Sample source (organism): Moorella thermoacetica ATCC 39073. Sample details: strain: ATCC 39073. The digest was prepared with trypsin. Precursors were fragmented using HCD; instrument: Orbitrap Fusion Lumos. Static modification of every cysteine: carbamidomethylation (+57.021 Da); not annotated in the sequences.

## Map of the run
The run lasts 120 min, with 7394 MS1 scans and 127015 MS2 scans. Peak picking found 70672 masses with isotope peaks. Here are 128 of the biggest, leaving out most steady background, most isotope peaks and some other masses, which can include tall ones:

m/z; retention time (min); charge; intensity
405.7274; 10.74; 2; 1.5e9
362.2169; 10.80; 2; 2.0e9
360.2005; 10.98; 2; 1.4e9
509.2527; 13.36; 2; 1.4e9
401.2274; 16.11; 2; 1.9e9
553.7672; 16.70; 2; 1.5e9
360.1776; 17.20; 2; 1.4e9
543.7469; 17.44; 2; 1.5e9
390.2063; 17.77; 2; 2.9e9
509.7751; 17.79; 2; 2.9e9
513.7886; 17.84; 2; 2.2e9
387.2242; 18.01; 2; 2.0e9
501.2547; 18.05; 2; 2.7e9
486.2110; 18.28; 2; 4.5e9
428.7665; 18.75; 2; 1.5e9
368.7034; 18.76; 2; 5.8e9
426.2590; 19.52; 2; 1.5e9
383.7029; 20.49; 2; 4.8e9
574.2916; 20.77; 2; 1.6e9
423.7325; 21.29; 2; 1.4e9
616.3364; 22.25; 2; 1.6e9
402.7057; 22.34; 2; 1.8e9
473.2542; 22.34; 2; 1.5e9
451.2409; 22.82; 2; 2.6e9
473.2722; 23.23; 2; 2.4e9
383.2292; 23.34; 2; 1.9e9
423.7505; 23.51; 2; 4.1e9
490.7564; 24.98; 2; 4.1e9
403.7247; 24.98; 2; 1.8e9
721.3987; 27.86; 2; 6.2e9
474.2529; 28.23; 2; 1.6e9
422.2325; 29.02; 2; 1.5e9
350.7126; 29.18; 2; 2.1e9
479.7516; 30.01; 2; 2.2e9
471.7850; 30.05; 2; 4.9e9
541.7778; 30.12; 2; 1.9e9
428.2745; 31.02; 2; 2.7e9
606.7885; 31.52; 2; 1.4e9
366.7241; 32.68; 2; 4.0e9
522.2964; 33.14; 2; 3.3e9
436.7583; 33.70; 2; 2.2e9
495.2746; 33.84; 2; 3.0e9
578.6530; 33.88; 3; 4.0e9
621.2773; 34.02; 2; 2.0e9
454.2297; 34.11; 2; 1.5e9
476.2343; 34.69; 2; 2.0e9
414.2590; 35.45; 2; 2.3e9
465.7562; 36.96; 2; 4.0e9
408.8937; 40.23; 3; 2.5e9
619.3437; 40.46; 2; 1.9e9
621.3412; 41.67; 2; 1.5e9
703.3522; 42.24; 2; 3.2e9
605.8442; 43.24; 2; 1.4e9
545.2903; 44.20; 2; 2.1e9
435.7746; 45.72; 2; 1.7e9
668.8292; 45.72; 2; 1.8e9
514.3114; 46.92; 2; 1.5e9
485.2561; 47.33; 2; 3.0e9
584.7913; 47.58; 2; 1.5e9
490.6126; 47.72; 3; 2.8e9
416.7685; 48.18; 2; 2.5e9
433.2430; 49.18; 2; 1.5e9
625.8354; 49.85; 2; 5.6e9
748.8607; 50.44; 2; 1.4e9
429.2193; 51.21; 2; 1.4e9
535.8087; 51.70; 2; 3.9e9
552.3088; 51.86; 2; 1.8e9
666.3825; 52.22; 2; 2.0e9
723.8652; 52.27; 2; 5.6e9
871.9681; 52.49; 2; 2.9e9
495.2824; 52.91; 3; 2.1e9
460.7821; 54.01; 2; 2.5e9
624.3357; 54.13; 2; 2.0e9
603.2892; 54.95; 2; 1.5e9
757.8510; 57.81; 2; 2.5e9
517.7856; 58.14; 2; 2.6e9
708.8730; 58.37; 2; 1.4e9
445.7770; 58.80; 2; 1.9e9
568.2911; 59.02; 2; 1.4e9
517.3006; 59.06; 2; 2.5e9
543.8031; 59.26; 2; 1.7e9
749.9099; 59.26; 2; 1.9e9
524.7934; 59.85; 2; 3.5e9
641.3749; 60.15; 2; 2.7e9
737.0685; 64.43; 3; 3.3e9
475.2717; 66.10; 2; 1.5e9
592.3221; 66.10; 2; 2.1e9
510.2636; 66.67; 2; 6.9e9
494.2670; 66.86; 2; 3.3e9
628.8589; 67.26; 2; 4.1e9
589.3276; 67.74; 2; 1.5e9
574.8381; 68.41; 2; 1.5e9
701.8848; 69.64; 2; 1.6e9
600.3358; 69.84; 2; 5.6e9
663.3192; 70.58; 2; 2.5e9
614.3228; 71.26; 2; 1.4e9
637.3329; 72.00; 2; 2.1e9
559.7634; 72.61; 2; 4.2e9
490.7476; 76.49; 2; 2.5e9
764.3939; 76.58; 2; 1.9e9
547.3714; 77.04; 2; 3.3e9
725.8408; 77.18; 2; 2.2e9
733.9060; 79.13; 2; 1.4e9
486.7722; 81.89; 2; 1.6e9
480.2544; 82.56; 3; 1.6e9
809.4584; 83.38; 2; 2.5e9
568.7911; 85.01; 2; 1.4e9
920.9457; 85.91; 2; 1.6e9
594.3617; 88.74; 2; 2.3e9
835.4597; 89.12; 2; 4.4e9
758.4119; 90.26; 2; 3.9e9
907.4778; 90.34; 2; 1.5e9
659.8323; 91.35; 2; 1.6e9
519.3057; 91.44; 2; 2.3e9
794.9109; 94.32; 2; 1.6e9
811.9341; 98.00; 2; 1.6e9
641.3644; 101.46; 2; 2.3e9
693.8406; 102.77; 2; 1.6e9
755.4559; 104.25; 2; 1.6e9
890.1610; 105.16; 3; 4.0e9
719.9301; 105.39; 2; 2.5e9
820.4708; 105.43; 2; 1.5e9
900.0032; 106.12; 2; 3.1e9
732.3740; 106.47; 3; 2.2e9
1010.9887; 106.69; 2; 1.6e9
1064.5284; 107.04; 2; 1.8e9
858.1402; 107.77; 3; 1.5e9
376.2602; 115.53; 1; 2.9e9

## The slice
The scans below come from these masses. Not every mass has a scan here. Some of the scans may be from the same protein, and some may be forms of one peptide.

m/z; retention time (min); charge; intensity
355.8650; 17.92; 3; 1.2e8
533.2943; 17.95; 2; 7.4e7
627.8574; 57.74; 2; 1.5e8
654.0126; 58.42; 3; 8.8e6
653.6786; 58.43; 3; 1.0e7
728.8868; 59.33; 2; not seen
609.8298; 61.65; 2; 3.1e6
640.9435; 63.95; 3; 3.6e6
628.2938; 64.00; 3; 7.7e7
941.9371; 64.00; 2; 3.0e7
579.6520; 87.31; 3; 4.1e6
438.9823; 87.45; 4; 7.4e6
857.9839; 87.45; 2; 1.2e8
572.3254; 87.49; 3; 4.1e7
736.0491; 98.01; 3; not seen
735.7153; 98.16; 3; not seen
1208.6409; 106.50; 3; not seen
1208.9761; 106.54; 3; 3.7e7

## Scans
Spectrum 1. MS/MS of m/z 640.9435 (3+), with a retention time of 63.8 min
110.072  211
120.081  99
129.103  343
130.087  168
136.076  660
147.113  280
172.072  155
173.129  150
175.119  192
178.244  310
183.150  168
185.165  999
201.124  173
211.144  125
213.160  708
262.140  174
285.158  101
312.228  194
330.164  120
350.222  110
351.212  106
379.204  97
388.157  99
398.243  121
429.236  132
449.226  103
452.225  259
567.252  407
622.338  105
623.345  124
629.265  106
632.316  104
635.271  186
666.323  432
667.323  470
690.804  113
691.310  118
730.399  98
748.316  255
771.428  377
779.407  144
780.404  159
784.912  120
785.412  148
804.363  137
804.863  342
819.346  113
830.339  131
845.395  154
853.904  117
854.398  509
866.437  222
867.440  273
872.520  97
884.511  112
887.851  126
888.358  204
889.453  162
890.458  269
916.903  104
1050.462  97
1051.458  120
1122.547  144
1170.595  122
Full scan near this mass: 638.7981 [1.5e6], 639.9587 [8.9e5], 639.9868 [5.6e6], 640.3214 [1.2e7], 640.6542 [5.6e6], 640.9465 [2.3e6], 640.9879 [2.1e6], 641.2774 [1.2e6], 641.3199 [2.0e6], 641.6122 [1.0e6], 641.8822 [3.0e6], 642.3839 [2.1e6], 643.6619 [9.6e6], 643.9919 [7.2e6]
Interpretation: GNLTHVDFYQVSMEDK, carrying a calcium ion in place of two protons (+37.947 Da) at an undetermined site
Match probability: 0.40
Source protein: Large ribosomal subunit protein bL25 (rplY, Q2RMC2), if the peptide is right
Identified fragments: 110.072 (imm H), 120.081 (imm F), 129.103 (y1-H2O), 130.087 (y1-NH3), 136.076 (imm Y), 147.113 (y1), 172.072 (b2), 262.140 (y2), 285.158 (b3), 388.157 (b7++), 622.338 (b6), 635.271 (parent-NH3+++), 691.310 (y6-NH3), 819.346 (y7-NH3), 830.339 (b14++), 887.851 (b15++), 888.358 (b15++ 13C)

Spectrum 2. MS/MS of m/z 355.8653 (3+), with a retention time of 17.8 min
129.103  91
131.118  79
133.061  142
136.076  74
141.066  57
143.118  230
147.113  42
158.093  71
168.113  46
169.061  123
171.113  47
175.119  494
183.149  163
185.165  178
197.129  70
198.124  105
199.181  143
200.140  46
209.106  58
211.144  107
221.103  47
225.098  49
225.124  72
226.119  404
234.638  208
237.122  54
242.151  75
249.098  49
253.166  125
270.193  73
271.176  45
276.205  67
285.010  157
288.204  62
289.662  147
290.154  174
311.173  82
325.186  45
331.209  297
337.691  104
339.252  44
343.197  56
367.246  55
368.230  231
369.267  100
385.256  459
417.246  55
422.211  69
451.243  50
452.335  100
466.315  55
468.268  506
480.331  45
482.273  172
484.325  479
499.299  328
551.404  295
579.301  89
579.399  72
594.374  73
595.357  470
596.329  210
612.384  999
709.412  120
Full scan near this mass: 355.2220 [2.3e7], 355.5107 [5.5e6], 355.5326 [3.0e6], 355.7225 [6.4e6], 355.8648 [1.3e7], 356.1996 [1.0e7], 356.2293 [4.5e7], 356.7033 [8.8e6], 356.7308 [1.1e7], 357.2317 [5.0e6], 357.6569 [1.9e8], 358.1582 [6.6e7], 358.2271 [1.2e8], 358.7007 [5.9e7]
Interpretation: EGGILQHGVR
Match probability: 0.99
Source protein: Large ribosomal subunit protein bL25 (rplY, Q2RMC2)
Identified fragments: 158.093 (y1-NH3), 169.061 (b2-H2O), 175.119 (y1), 234.638 (y4++), 290.154 (y5-NH3++), 331.209 (y3), 451.243 (y4-NH3), 468.268 (y4), 579.301 (y5-NH3), 596.329 (y5), 709.412 (y6)

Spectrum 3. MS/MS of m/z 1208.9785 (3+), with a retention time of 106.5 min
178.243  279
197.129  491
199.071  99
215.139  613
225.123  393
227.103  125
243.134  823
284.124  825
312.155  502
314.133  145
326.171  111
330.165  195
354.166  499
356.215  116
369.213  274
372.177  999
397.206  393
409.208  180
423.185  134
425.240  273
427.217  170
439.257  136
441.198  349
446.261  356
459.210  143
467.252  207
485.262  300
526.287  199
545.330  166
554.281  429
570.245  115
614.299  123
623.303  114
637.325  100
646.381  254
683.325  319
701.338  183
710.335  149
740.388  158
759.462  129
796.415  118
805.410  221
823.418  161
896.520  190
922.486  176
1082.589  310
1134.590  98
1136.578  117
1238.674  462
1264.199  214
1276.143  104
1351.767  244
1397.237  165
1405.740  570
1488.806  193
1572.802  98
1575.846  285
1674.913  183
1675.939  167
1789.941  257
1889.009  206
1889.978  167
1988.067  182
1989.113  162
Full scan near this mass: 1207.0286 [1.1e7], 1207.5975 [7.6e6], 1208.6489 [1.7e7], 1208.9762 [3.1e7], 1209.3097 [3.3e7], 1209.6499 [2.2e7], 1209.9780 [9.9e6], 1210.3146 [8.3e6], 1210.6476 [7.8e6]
Interpretation: EIEIESLPADLPESIVVDVSHLGVGEHLTVGEIK at M+1
Match probability: 0.99
Source protein: Large ribosomal subunit protein bL25 (rplY, Q2RMC2)
Identified fragments: 215.139 (a2), 225.123 (b2-H2O), 227.103 (int. PE), 243.134 (b2), 284.124 (int. PAD), 312.155 (int. IES-H2O), 314.133 (int. PES), 326.171 (int. DLP), 330.165 (int. IES), 354.166 (b3-H2O), 369.213 (int. SLPA), 372.177 (b3), 397.206 (int. LPAD), 427.217 (int. ESLP), 446.261 (y4), 459.210 (int. EIES), 467.252 (b4-H2O), 485.262 (b4), 526.287 (int. PESIV), 545.330 (y5), 614.299 (b5), 623.303 (int. PADLPE), 646.381 (y6), 683.325 (b6-H2O), 701.338 (b6), 759.462 (y7), 796.415 (b7-H2O), 896.520 (y8), 1082.589 (y10), 1238.674 (y12), 1264.199 (y24++), 1351.767 (y13), 1397.237 (y27-NH3++), 1405.740 (y27++), 1488.806 (y14), 1575.846 (y15), 1674.913 (y16), 1789.941 (y17), 1889.009 (y18), 1988.067 (y19)

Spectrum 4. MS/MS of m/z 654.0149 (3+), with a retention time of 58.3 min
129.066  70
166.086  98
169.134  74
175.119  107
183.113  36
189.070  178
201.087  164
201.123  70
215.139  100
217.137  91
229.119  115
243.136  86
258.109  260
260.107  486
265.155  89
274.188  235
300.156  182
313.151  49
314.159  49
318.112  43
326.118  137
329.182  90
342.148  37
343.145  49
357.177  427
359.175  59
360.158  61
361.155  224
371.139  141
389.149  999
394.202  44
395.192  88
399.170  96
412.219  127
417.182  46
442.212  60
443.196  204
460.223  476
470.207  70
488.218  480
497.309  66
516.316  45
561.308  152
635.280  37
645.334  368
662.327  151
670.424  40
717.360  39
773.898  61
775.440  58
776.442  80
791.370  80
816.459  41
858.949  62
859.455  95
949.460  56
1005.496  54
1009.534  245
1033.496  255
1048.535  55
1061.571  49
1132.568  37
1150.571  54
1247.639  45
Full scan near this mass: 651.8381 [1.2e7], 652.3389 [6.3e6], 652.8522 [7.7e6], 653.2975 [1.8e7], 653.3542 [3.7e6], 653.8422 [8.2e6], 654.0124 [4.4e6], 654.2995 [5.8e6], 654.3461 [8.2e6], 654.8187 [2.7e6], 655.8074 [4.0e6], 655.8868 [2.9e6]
Interpretation: IEAVIDATHPYATTITSR at M+1
Match probability: 0.45
Source protein: Precorrin-6A reductase (Moth_1095, Q2RJI0), if the peptide is right
Identified fragments: 175.119 (y1), 215.139 (a2), 243.136 (b2), 717.360 (y13++), 773.898 (y14++), 858.949 (y16++), 859.455 (y16++ 13C), 1009.534 (y9), 1247.639 (y11)

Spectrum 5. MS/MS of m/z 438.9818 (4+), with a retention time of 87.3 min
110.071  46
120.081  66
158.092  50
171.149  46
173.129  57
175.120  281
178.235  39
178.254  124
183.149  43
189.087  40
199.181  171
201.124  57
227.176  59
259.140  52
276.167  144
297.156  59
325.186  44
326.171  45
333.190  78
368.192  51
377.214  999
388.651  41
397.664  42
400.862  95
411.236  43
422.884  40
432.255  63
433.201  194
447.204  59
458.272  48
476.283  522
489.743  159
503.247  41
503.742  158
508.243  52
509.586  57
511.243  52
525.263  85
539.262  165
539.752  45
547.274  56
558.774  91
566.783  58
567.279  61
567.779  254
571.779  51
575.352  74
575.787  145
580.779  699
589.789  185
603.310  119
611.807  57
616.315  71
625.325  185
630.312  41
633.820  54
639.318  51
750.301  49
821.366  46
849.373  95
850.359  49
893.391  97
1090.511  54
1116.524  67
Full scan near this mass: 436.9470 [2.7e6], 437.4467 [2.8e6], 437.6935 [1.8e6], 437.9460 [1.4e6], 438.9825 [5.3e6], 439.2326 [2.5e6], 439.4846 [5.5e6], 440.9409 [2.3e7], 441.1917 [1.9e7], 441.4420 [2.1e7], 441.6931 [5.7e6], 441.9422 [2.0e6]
Interpretation: ILSEPDTVIATVVTTR plus a calcium ion in place of two protons (+37.947 Da), site not determined
Match probability: 0.40
Source protein: Large ribosomal subunit protein bL25 (rplY, Q2RMC2), if the peptide is right
Identified fragments: 158.092 (y1-NH3), 175.120 (y1), 199.181 (a2), 227.176 (b2), 259.140 (y2-NH3), 276.167 (y2), 377.214 (y3), 458.272 (y4-H2O), 476.283 (y4), 575.352 (y5), 893.391 (b8)

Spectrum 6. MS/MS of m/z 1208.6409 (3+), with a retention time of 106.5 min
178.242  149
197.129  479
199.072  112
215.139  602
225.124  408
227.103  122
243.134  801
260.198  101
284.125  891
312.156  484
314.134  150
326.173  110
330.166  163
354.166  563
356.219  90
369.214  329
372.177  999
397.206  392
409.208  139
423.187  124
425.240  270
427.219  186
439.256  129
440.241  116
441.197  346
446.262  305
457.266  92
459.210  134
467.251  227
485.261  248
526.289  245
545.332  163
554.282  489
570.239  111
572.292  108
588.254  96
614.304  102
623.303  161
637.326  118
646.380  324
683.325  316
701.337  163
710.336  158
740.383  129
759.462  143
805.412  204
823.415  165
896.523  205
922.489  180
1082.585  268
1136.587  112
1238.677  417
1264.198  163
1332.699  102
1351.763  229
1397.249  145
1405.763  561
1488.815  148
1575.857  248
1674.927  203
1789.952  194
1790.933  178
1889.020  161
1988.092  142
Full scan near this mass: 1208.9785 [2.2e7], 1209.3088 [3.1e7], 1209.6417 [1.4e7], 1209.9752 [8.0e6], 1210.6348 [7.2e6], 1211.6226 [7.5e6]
Interpretation: EIEIESLPADLPESIVVDVSHLGVGEHLTVGEIK
Match probability: 0.99
Source protein: Large ribosomal subunit protein bL25 (rplY, Q2RMC2)
Identified fragments: 215.139 (a2), 225.124 (b2-H2O), 227.103 (int. PE), 243.134 (b2), 260.198 (y2), 284.125 (int. PAD), 312.156 (int. IES-H2O), 314.134 (int. PES), 326.173 (int. DLP), 330.166 (int. IES), 354.166 (b3-H2O), 356.219 (int. IEI), 369.214 (int. SLPA), 372.177 (b3), 397.206 (int. LPAD), 427.219 (int. ESLP), 446.262 (y4), 457.266 (a4), 459.210 (int. EIES), 467.251 (b4-H2O), 485.261 (b4), 526.289 (int. PESIV), 545.332 (y5), 614.304 (b5), 623.303 (int. PADLPE), 646.380 (y6), 683.325 (b6-H2O), 701.337 (b6), 759.462 (y7), 896.523 (y8), 1082.585 (y10), 1238.677 (y12), 1264.198 (y24++), 1351.763 (y13), 1397.249 (y27-NH3++), 1405.763 (y27++), 1488.815 (y14), 1575.857 (y15), 1674.927 (y16), 1789.952 (y17), 1889.020 (y18), 1988.092 (y19)

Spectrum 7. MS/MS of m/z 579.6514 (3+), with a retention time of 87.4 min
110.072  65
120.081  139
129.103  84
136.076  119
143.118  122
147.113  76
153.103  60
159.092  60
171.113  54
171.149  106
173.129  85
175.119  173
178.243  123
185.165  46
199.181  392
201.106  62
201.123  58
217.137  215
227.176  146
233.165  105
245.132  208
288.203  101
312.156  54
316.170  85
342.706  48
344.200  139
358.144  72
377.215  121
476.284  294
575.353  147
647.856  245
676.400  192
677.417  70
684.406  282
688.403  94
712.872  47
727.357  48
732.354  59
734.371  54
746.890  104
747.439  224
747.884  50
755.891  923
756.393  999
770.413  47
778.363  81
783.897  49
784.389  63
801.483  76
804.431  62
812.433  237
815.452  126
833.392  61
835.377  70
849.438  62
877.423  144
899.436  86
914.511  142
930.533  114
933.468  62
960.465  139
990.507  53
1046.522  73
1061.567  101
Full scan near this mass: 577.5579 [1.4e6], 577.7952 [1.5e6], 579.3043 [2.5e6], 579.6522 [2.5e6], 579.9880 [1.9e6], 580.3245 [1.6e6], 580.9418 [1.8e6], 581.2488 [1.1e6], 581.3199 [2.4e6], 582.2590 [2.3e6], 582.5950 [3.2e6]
Interpretation: ILSEPDTVIATVVTTR with a sodium ion in place of a proton (+21.982 Da); the site is not settled
Match probability: 0.90
Source protein: Large ribosomal subunit protein bL25 (rplY, Q2RMC2)
Identified fragments: 173.129 (int. LS-CO), 175.119 (y1), 199.181 (a2), 201.123 (int. LS), 227.176 (b2), 377.215 (y3), 476.284 (y4), 575.353 (y5), 647.856 (y12++), 676.400 (y6), 746.890 (y14-H2O++), 747.439 (y7), 755.891 (y14++), 756.393 (y14++ 13C), 778.363 (b7), 812.433 (y15++), 849.438 (a8), 877.423 (b8), 990.507 (b9)

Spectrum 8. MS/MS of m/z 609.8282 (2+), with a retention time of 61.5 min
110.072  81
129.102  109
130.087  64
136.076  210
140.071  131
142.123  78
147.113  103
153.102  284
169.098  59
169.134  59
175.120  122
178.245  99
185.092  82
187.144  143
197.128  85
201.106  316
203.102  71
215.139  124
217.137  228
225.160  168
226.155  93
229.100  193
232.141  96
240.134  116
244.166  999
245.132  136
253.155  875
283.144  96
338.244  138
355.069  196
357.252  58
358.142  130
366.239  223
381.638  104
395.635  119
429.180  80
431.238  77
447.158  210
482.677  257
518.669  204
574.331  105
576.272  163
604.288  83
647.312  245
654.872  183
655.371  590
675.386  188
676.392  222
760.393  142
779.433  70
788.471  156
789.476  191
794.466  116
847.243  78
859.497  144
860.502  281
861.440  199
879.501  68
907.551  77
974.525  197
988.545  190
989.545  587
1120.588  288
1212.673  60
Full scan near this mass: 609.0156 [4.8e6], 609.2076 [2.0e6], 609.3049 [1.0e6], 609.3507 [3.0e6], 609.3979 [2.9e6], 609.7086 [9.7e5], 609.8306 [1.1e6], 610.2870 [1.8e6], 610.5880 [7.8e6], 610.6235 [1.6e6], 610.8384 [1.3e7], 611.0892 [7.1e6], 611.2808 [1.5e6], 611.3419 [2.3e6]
Interpretation: MILTLAGTADGR
Match probability: 0.90
Source protein: Precorrin-6A reductase (Moth_1095, Q2RJI0)
Identified fragments: 175.120 (y1), 217.137 (a2), 232.141 (y2), 245.132 (b2), 576.272 (y6), 647.312 (y7), 760.393 (y8), 861.440 (y9), 974.525 (y10)

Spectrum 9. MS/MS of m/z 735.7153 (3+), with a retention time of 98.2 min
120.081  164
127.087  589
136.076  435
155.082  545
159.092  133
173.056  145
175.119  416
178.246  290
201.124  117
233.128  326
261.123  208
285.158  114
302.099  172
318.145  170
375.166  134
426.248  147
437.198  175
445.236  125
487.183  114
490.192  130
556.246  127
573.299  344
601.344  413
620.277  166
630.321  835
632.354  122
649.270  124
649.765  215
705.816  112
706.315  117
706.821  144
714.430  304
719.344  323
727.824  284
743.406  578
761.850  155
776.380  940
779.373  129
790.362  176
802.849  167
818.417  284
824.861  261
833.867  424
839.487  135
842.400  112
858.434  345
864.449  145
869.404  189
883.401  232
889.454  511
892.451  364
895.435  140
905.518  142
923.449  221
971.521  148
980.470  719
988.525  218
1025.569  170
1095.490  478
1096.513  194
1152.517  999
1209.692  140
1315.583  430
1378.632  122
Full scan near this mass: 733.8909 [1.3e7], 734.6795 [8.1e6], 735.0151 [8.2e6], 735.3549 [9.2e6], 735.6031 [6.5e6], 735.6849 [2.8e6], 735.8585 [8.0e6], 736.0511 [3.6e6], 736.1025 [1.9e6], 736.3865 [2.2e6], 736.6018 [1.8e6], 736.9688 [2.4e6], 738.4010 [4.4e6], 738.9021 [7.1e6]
Interpretation: RPPEPDSLPMEEIIGQLQR
Match probability: 0.90
Source protein: Precorrin-6A reductase (Moth_1095, Q2RJI0)
Identified fragments: 175.119 (y1), 601.344 (y5), 714.430 (y6), 779.373 (b7), 892.451 (b8), 895.435 (b16++), 1378.632 (b12)

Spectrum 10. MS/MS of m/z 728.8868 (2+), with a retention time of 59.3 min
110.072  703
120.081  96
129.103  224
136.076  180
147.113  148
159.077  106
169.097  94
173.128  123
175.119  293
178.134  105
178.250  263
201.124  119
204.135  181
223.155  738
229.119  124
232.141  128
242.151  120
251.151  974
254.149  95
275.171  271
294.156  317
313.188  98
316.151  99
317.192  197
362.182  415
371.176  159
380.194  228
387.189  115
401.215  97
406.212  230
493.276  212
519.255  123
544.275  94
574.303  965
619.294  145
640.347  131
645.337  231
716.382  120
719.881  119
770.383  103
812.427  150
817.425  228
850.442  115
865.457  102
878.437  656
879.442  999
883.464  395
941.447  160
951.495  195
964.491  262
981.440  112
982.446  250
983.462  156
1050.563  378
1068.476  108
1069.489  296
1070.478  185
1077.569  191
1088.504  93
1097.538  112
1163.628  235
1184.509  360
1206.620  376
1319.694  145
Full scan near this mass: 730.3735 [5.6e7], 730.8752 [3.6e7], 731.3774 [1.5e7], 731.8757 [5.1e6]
Interpretation: HLELFTAAPAMAGK
Match probability: 0.99
Source protein: Precorrin-6A reductase (Moth_1095, Q2RJI0)
Identified fragments: 110.072 (imm H), 120.081 (imm F), 129.103 (y1-H2O), 147.113 (y1), 169.097 (int. AP), 204.135 (y2), 223.155 (a2), 251.151 (b2), 275.171 (y3), 362.182 (b3-H2O), 371.176 (int. APAM), 380.194 (b3), 406.212 (y4), 493.276 (b4), 574.303 (y6), 640.347 (b5), 645.337 (y7), 716.382 (y8), 719.881 (parent-H2O++), 812.427 (b7), 817.425 (y9), 865.457 (b8-H2O), 883.464 (b8), 964.491 (y10), 1077.569 (y11), 1206.620 (y12), 1319.694 (y13)

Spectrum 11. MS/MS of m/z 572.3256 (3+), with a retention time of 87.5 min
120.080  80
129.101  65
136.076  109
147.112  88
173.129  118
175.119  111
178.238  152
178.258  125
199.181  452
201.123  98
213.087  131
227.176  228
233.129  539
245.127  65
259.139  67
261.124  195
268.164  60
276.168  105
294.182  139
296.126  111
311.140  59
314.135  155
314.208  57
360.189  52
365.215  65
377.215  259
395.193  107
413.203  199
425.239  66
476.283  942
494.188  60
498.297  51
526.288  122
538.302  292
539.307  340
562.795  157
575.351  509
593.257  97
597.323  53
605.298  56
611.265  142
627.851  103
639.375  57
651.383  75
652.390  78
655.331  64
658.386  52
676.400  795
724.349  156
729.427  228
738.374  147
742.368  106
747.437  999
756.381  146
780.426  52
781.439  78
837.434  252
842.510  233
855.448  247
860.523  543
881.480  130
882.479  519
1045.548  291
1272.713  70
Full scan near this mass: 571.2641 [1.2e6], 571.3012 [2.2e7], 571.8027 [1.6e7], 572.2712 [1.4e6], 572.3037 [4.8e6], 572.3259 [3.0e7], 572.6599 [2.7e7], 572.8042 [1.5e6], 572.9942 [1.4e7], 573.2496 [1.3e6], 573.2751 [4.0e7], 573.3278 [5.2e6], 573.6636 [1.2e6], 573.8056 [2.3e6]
Compared with scan 7, the neutral mass is about 21.98 Da lighter. Recurring here: scan 7's b2, y1, y3, y4, y5, y6 and y7. Shifted by that mass: that scan's b7 to 756.381, b8 to 855.448.
Interpretation: ILSEPDTVIATVVTTR
Match probability: 0.99
Source protein: Large ribosomal subunit protein bL25 (rplY, Q2RMC2)
Identified fragments: 173.129 (int. LS-CO), 175.119 (y1), 199.181 (a2), 201.123 (int. LS), 213.087 (int. PD), 227.176 (b2), 259.139 (y2-NH3), 276.168 (y2), 296.126 (int. SEP-H2O), 314.135 (int. SEP), 314.208 (b3), 360.189 (y3-NH3), 365.215 (y7-H2O++), 377.215 (y3), 413.203 (int. PDTV), 425.239 (b4-H2O), 476.283 (y4), 526.288 (int. PDTVI), 575.351 (y5), 597.323 (int. PDTVIA), 627.851 (y12-H2O++), 655.331 (b6), 658.386 (y6-H2O), 676.400 (y6), 729.427 (y7-H2O), 738.374 (b7-H2O), 747.437 (y7), 756.381 (b7), 837.434 (b8-H2O), 842.510 (y8-H2O), 855.448 (b8), 860.523 (y8), 1272.713 (y12)

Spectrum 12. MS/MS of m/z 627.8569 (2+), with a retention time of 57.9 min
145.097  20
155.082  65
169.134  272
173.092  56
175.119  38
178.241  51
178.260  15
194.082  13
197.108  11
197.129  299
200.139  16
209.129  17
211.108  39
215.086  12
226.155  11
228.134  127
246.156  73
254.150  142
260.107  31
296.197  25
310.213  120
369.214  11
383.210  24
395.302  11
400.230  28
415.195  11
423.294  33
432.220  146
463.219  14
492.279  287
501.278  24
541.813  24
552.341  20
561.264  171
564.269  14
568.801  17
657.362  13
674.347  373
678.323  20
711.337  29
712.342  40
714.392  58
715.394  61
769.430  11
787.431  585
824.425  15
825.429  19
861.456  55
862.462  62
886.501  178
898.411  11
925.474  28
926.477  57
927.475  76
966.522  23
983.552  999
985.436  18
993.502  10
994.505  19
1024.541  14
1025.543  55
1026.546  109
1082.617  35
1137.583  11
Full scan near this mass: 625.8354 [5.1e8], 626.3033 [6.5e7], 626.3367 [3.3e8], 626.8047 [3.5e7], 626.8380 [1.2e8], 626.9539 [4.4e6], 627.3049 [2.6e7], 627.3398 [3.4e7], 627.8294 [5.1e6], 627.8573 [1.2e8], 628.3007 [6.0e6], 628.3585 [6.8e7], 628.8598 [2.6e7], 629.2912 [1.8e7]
Interpretation: ATVPVILEGEAR
Match probability: 0.99
Source protein: Large ribosomal subunit protein bL25 (rplY, Q2RMC2)
Identified fragments: 145.097 (a2), 155.082 (b2-H2O), 169.134 (int. VP-CO), 173.092 (b2), 175.119 (y1), 197.129 (int. VP), 246.156 (y2), 254.150 (b3-H2O), 296.197 (int. VPV), 310.213 (int. PVI), 369.214 (b4), 415.195 (y4-NH3), 423.294 (int. PVIL), 432.220 (y4), 492.279 (y9++), 541.813 (y10++), 552.341 (int. PVILE), 561.264 (y5), 674.347 (y6), 787.431 (y7), 886.501 (y8), 966.522 (y9-NH3), 983.552 (y9), 1082.617 (y10)
Looks chimeric with: AGMMFGGVTPGAR, charge 2, m/z 626.30; its peaks: 260.107 (b3), 400.230 (y4), 501.278 (y5), 714.392 (y8), 861.456 (y9)

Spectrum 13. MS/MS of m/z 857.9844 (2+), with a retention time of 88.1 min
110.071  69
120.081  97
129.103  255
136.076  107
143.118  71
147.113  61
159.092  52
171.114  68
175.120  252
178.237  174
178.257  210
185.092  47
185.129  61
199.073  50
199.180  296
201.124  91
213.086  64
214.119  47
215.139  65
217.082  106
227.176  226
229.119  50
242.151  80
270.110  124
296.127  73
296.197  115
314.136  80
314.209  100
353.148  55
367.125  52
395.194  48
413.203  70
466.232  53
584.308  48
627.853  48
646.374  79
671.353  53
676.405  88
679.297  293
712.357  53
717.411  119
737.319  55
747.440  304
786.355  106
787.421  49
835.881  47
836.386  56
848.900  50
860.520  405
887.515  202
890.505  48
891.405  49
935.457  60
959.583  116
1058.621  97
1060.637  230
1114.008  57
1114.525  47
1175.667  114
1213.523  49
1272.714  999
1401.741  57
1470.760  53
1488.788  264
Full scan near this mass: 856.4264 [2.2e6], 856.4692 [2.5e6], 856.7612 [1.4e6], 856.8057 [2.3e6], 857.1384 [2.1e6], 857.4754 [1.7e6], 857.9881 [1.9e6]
The same neutral mass as scan 11, at another charge. Shared peaks include scan 11's b2, b3, y1, y6, y7, y8 and y12.
Interpretation: ILSEPDTVIATVVTTR
Match probability: 0.99
Source protein: Large ribosomal subunit protein bL25 (rplY, Q2RMC2)
Identified fragments: 175.120 (y1), 185.092 (int. PD-CO), 185.129 (int. IA), 199.073 (int. SE-H2O), 199.180 (a2), 201.124 (int. LS), 213.086 (int. PD), 217.082 (int. SE), 227.176 (b2), 296.197 (b3-H2O), 314.136 (int. SEP), 314.209 (b3), 413.203 (int. PDTV), 627.853 (y12-H2O++), 676.405 (y6), 747.440 (y7), 860.520 (y8), 959.583 (y9), 1060.637 (y10), 1175.667 (y11), 1272.714 (y12), 1401.741 (y13), 1470.760 (y14-H2O), 1488.788 (y14)

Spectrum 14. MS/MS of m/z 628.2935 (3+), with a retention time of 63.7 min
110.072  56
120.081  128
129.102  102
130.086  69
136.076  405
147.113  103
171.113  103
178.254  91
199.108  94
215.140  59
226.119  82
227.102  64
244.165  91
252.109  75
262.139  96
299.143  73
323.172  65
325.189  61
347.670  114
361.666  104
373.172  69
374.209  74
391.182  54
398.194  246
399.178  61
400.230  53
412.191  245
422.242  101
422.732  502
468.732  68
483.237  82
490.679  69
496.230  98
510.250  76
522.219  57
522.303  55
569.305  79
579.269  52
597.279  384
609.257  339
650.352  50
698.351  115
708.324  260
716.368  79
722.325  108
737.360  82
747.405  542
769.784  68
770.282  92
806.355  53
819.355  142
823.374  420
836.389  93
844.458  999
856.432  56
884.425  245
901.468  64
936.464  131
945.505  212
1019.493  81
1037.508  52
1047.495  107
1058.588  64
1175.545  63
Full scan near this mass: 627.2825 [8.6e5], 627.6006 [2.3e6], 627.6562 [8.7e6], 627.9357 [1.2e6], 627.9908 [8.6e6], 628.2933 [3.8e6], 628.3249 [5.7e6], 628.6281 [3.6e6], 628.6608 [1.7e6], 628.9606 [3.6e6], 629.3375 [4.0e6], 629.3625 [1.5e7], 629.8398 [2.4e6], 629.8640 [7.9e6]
Interpretation: GNLTHVDFYQVSMEDK
Match probability: 0.98
Source protein: Large ribosomal subunit protein bL25 (rplY, Q2RMC2)
Identified fragments: 110.072 (imm H), 120.081 (imm F), 129.102 (y1-H2O), 130.086 (y1-NH3), 136.076 (imm Y), 147.113 (y1), 262.139 (y2), 373.172 (y3-H2O), 391.182 (y3), 522.219 (y4), 579.269 (b10-H2O++), 609.257 (y5), 708.324 (y6), 737.360 (b7), 819.355 (y7-NH3), 836.389 (y7), 856.432 (a8), 884.425 (b8), 1019.493 (a9), 1047.495 (b9), 1175.545 (b10)
Looks chimeric with: TPFHNPEITPPQVFEK, charge 3, m/z 627.66; its peaks: 199.108 (b2), 483.237 (b4), 597.279 (b5), 650.352 (y5), 747.405 (y6), 823.374 (b7), 844.458 (y7), 936.464 (b8), 945.505 (y8), 1037.508 (b9), 1058.588 (y9)

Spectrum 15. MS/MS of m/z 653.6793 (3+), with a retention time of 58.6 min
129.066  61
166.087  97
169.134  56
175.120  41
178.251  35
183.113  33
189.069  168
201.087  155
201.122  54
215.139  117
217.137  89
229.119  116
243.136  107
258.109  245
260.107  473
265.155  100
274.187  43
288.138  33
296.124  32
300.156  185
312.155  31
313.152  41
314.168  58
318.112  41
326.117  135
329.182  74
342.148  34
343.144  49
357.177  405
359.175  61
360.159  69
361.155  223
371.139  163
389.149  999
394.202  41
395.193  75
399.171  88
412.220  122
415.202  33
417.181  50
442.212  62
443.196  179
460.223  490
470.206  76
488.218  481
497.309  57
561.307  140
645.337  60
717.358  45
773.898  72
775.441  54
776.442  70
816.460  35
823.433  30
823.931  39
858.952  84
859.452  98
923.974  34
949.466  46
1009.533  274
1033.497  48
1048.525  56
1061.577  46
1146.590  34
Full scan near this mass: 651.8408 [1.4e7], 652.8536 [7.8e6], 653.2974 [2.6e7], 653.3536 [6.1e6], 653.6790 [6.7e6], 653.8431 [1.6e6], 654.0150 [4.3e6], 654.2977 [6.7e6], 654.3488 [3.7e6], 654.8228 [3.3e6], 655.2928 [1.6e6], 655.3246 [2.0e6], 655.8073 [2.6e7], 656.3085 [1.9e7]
Interpretation: IEAVIDATHPYATTITSR
Match probability: 0.90
Source protein: Precorrin-6A reductase (Moth_1095, Q2RJI0)
Identified fragments: 175.120 (y1), 215.139 (a2), 243.136 (b2), 717.358 (y13++), 773.898 (y14++), 823.433 (y15++), 823.931 (y15++ 13C), 858.952 (y16++), 859.452 (y16++ 13C), 1009.533 (y9), 1146.590 (y10)

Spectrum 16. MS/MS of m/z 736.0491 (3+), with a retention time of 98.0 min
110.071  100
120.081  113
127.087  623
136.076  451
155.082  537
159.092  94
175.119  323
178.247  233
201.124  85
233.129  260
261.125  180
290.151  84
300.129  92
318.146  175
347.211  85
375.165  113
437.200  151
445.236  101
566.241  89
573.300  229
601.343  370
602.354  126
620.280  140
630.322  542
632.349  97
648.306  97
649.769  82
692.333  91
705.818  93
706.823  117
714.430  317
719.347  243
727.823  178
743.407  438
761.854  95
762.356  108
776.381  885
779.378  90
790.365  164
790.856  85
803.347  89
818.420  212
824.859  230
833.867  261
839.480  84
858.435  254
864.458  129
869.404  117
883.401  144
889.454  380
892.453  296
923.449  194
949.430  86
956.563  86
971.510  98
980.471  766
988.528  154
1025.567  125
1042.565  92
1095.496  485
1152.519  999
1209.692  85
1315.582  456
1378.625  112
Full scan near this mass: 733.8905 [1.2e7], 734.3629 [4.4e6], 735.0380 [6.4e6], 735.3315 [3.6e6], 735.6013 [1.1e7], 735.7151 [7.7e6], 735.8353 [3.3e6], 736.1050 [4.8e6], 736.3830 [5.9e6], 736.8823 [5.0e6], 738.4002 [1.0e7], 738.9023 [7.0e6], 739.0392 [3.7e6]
Interpretation: RPPEPDSLPMEEIIGQLQR at M+1
Match probability: 0.85
Source protein: Precorrin-6A reductase (Moth_1095, Q2RJI0)
Identified fragments: 175.119 (y1), 601.343 (y5), 692.333 (b6), 714.430 (y6), 762.356 (b7-NH3), 779.378 (b7), 864.458 (a8), 892.453 (b8), 956.563 (y8), 971.510 (b9-H2O), 1378.625 (b12)

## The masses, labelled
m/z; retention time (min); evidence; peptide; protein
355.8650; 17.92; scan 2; EGGILQHGVR; rplY
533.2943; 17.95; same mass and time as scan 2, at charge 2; EGGILQHGVR; rplY
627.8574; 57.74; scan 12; ATVPVILEGEAR; rplY
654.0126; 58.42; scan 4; IEAVIDATHPYATTITSR at M+1 (only a guess); Precorrin-6A reductase (Q2RJI0), if the peptide is right
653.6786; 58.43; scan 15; IEAVIDATHPYATTITSR; Precorrin-6A reductase (Q2RJI0)
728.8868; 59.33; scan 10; HLELFTAAPAMAGK; Precorrin-6A reductase (Q2RJI0)
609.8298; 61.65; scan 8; MILTLAGTADGR; Precorrin-6A reductase (Q2RJI0)
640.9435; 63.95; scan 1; GNLTHVDFYQVSMEDK, carrying a calcium ion in place of two protons (+37.947 Da) at an undetermined site (only a guess); rplY, if the peptide is right
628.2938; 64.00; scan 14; GNLTHVDFYQVSMEDK; rplY
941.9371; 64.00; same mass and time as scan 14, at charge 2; GNLTHVDFYQVSMEDK; rplY
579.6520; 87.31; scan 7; ILSEPDTVIATVVTTR + a sodium ion in place of a proton (+21.982 Da) (site open); rplY
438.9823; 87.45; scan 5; ILSEPDTVIATVVTTR with a calcium ion in place of two protons (+37.947 Da); the site is not settled (only a guess); rplY, if the peptide is right
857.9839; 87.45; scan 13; ILSEPDTVIATVVTTR; rplY
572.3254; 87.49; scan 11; ILSEPDTVIATVVTTR; rplY
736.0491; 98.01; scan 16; RPPEPDSLPMEEIIGQLQR at M+1; Precorrin-6A reductase (Q2RJI0)
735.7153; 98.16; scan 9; RPPEPDSLPMEEIIGQLQR; Precorrin-6A reductase (Q2RJI0)
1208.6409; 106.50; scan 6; EIEIESLPADLPESIVVDVSHLGVGEHLTVGEIK; rplY
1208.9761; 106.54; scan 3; EIEIESLPADLPESIVVDVSHLGVGEHLTVGEIK at M+1; rplY

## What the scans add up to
- Scans 2, 3, 6, 7, 11, 12, 13 and 14: 5 peptides of Large ribosomal subunit protein bL25 (rplY, Q2RMC2). These scans cover residues 89-104, 107-118, 122-165 and 172-187 of its 208 residues. Scans 1 and 5 may belong here too.
- Scans 8, 9, 10, 15 and 16: 4 peptides of Precorrin-6A reductase (Moth_1095, Q2RJI0). These scans cover residues 1-12, 65-82, 137-150 and 230-248 of its 254 residues. Scan 4 may belong here too.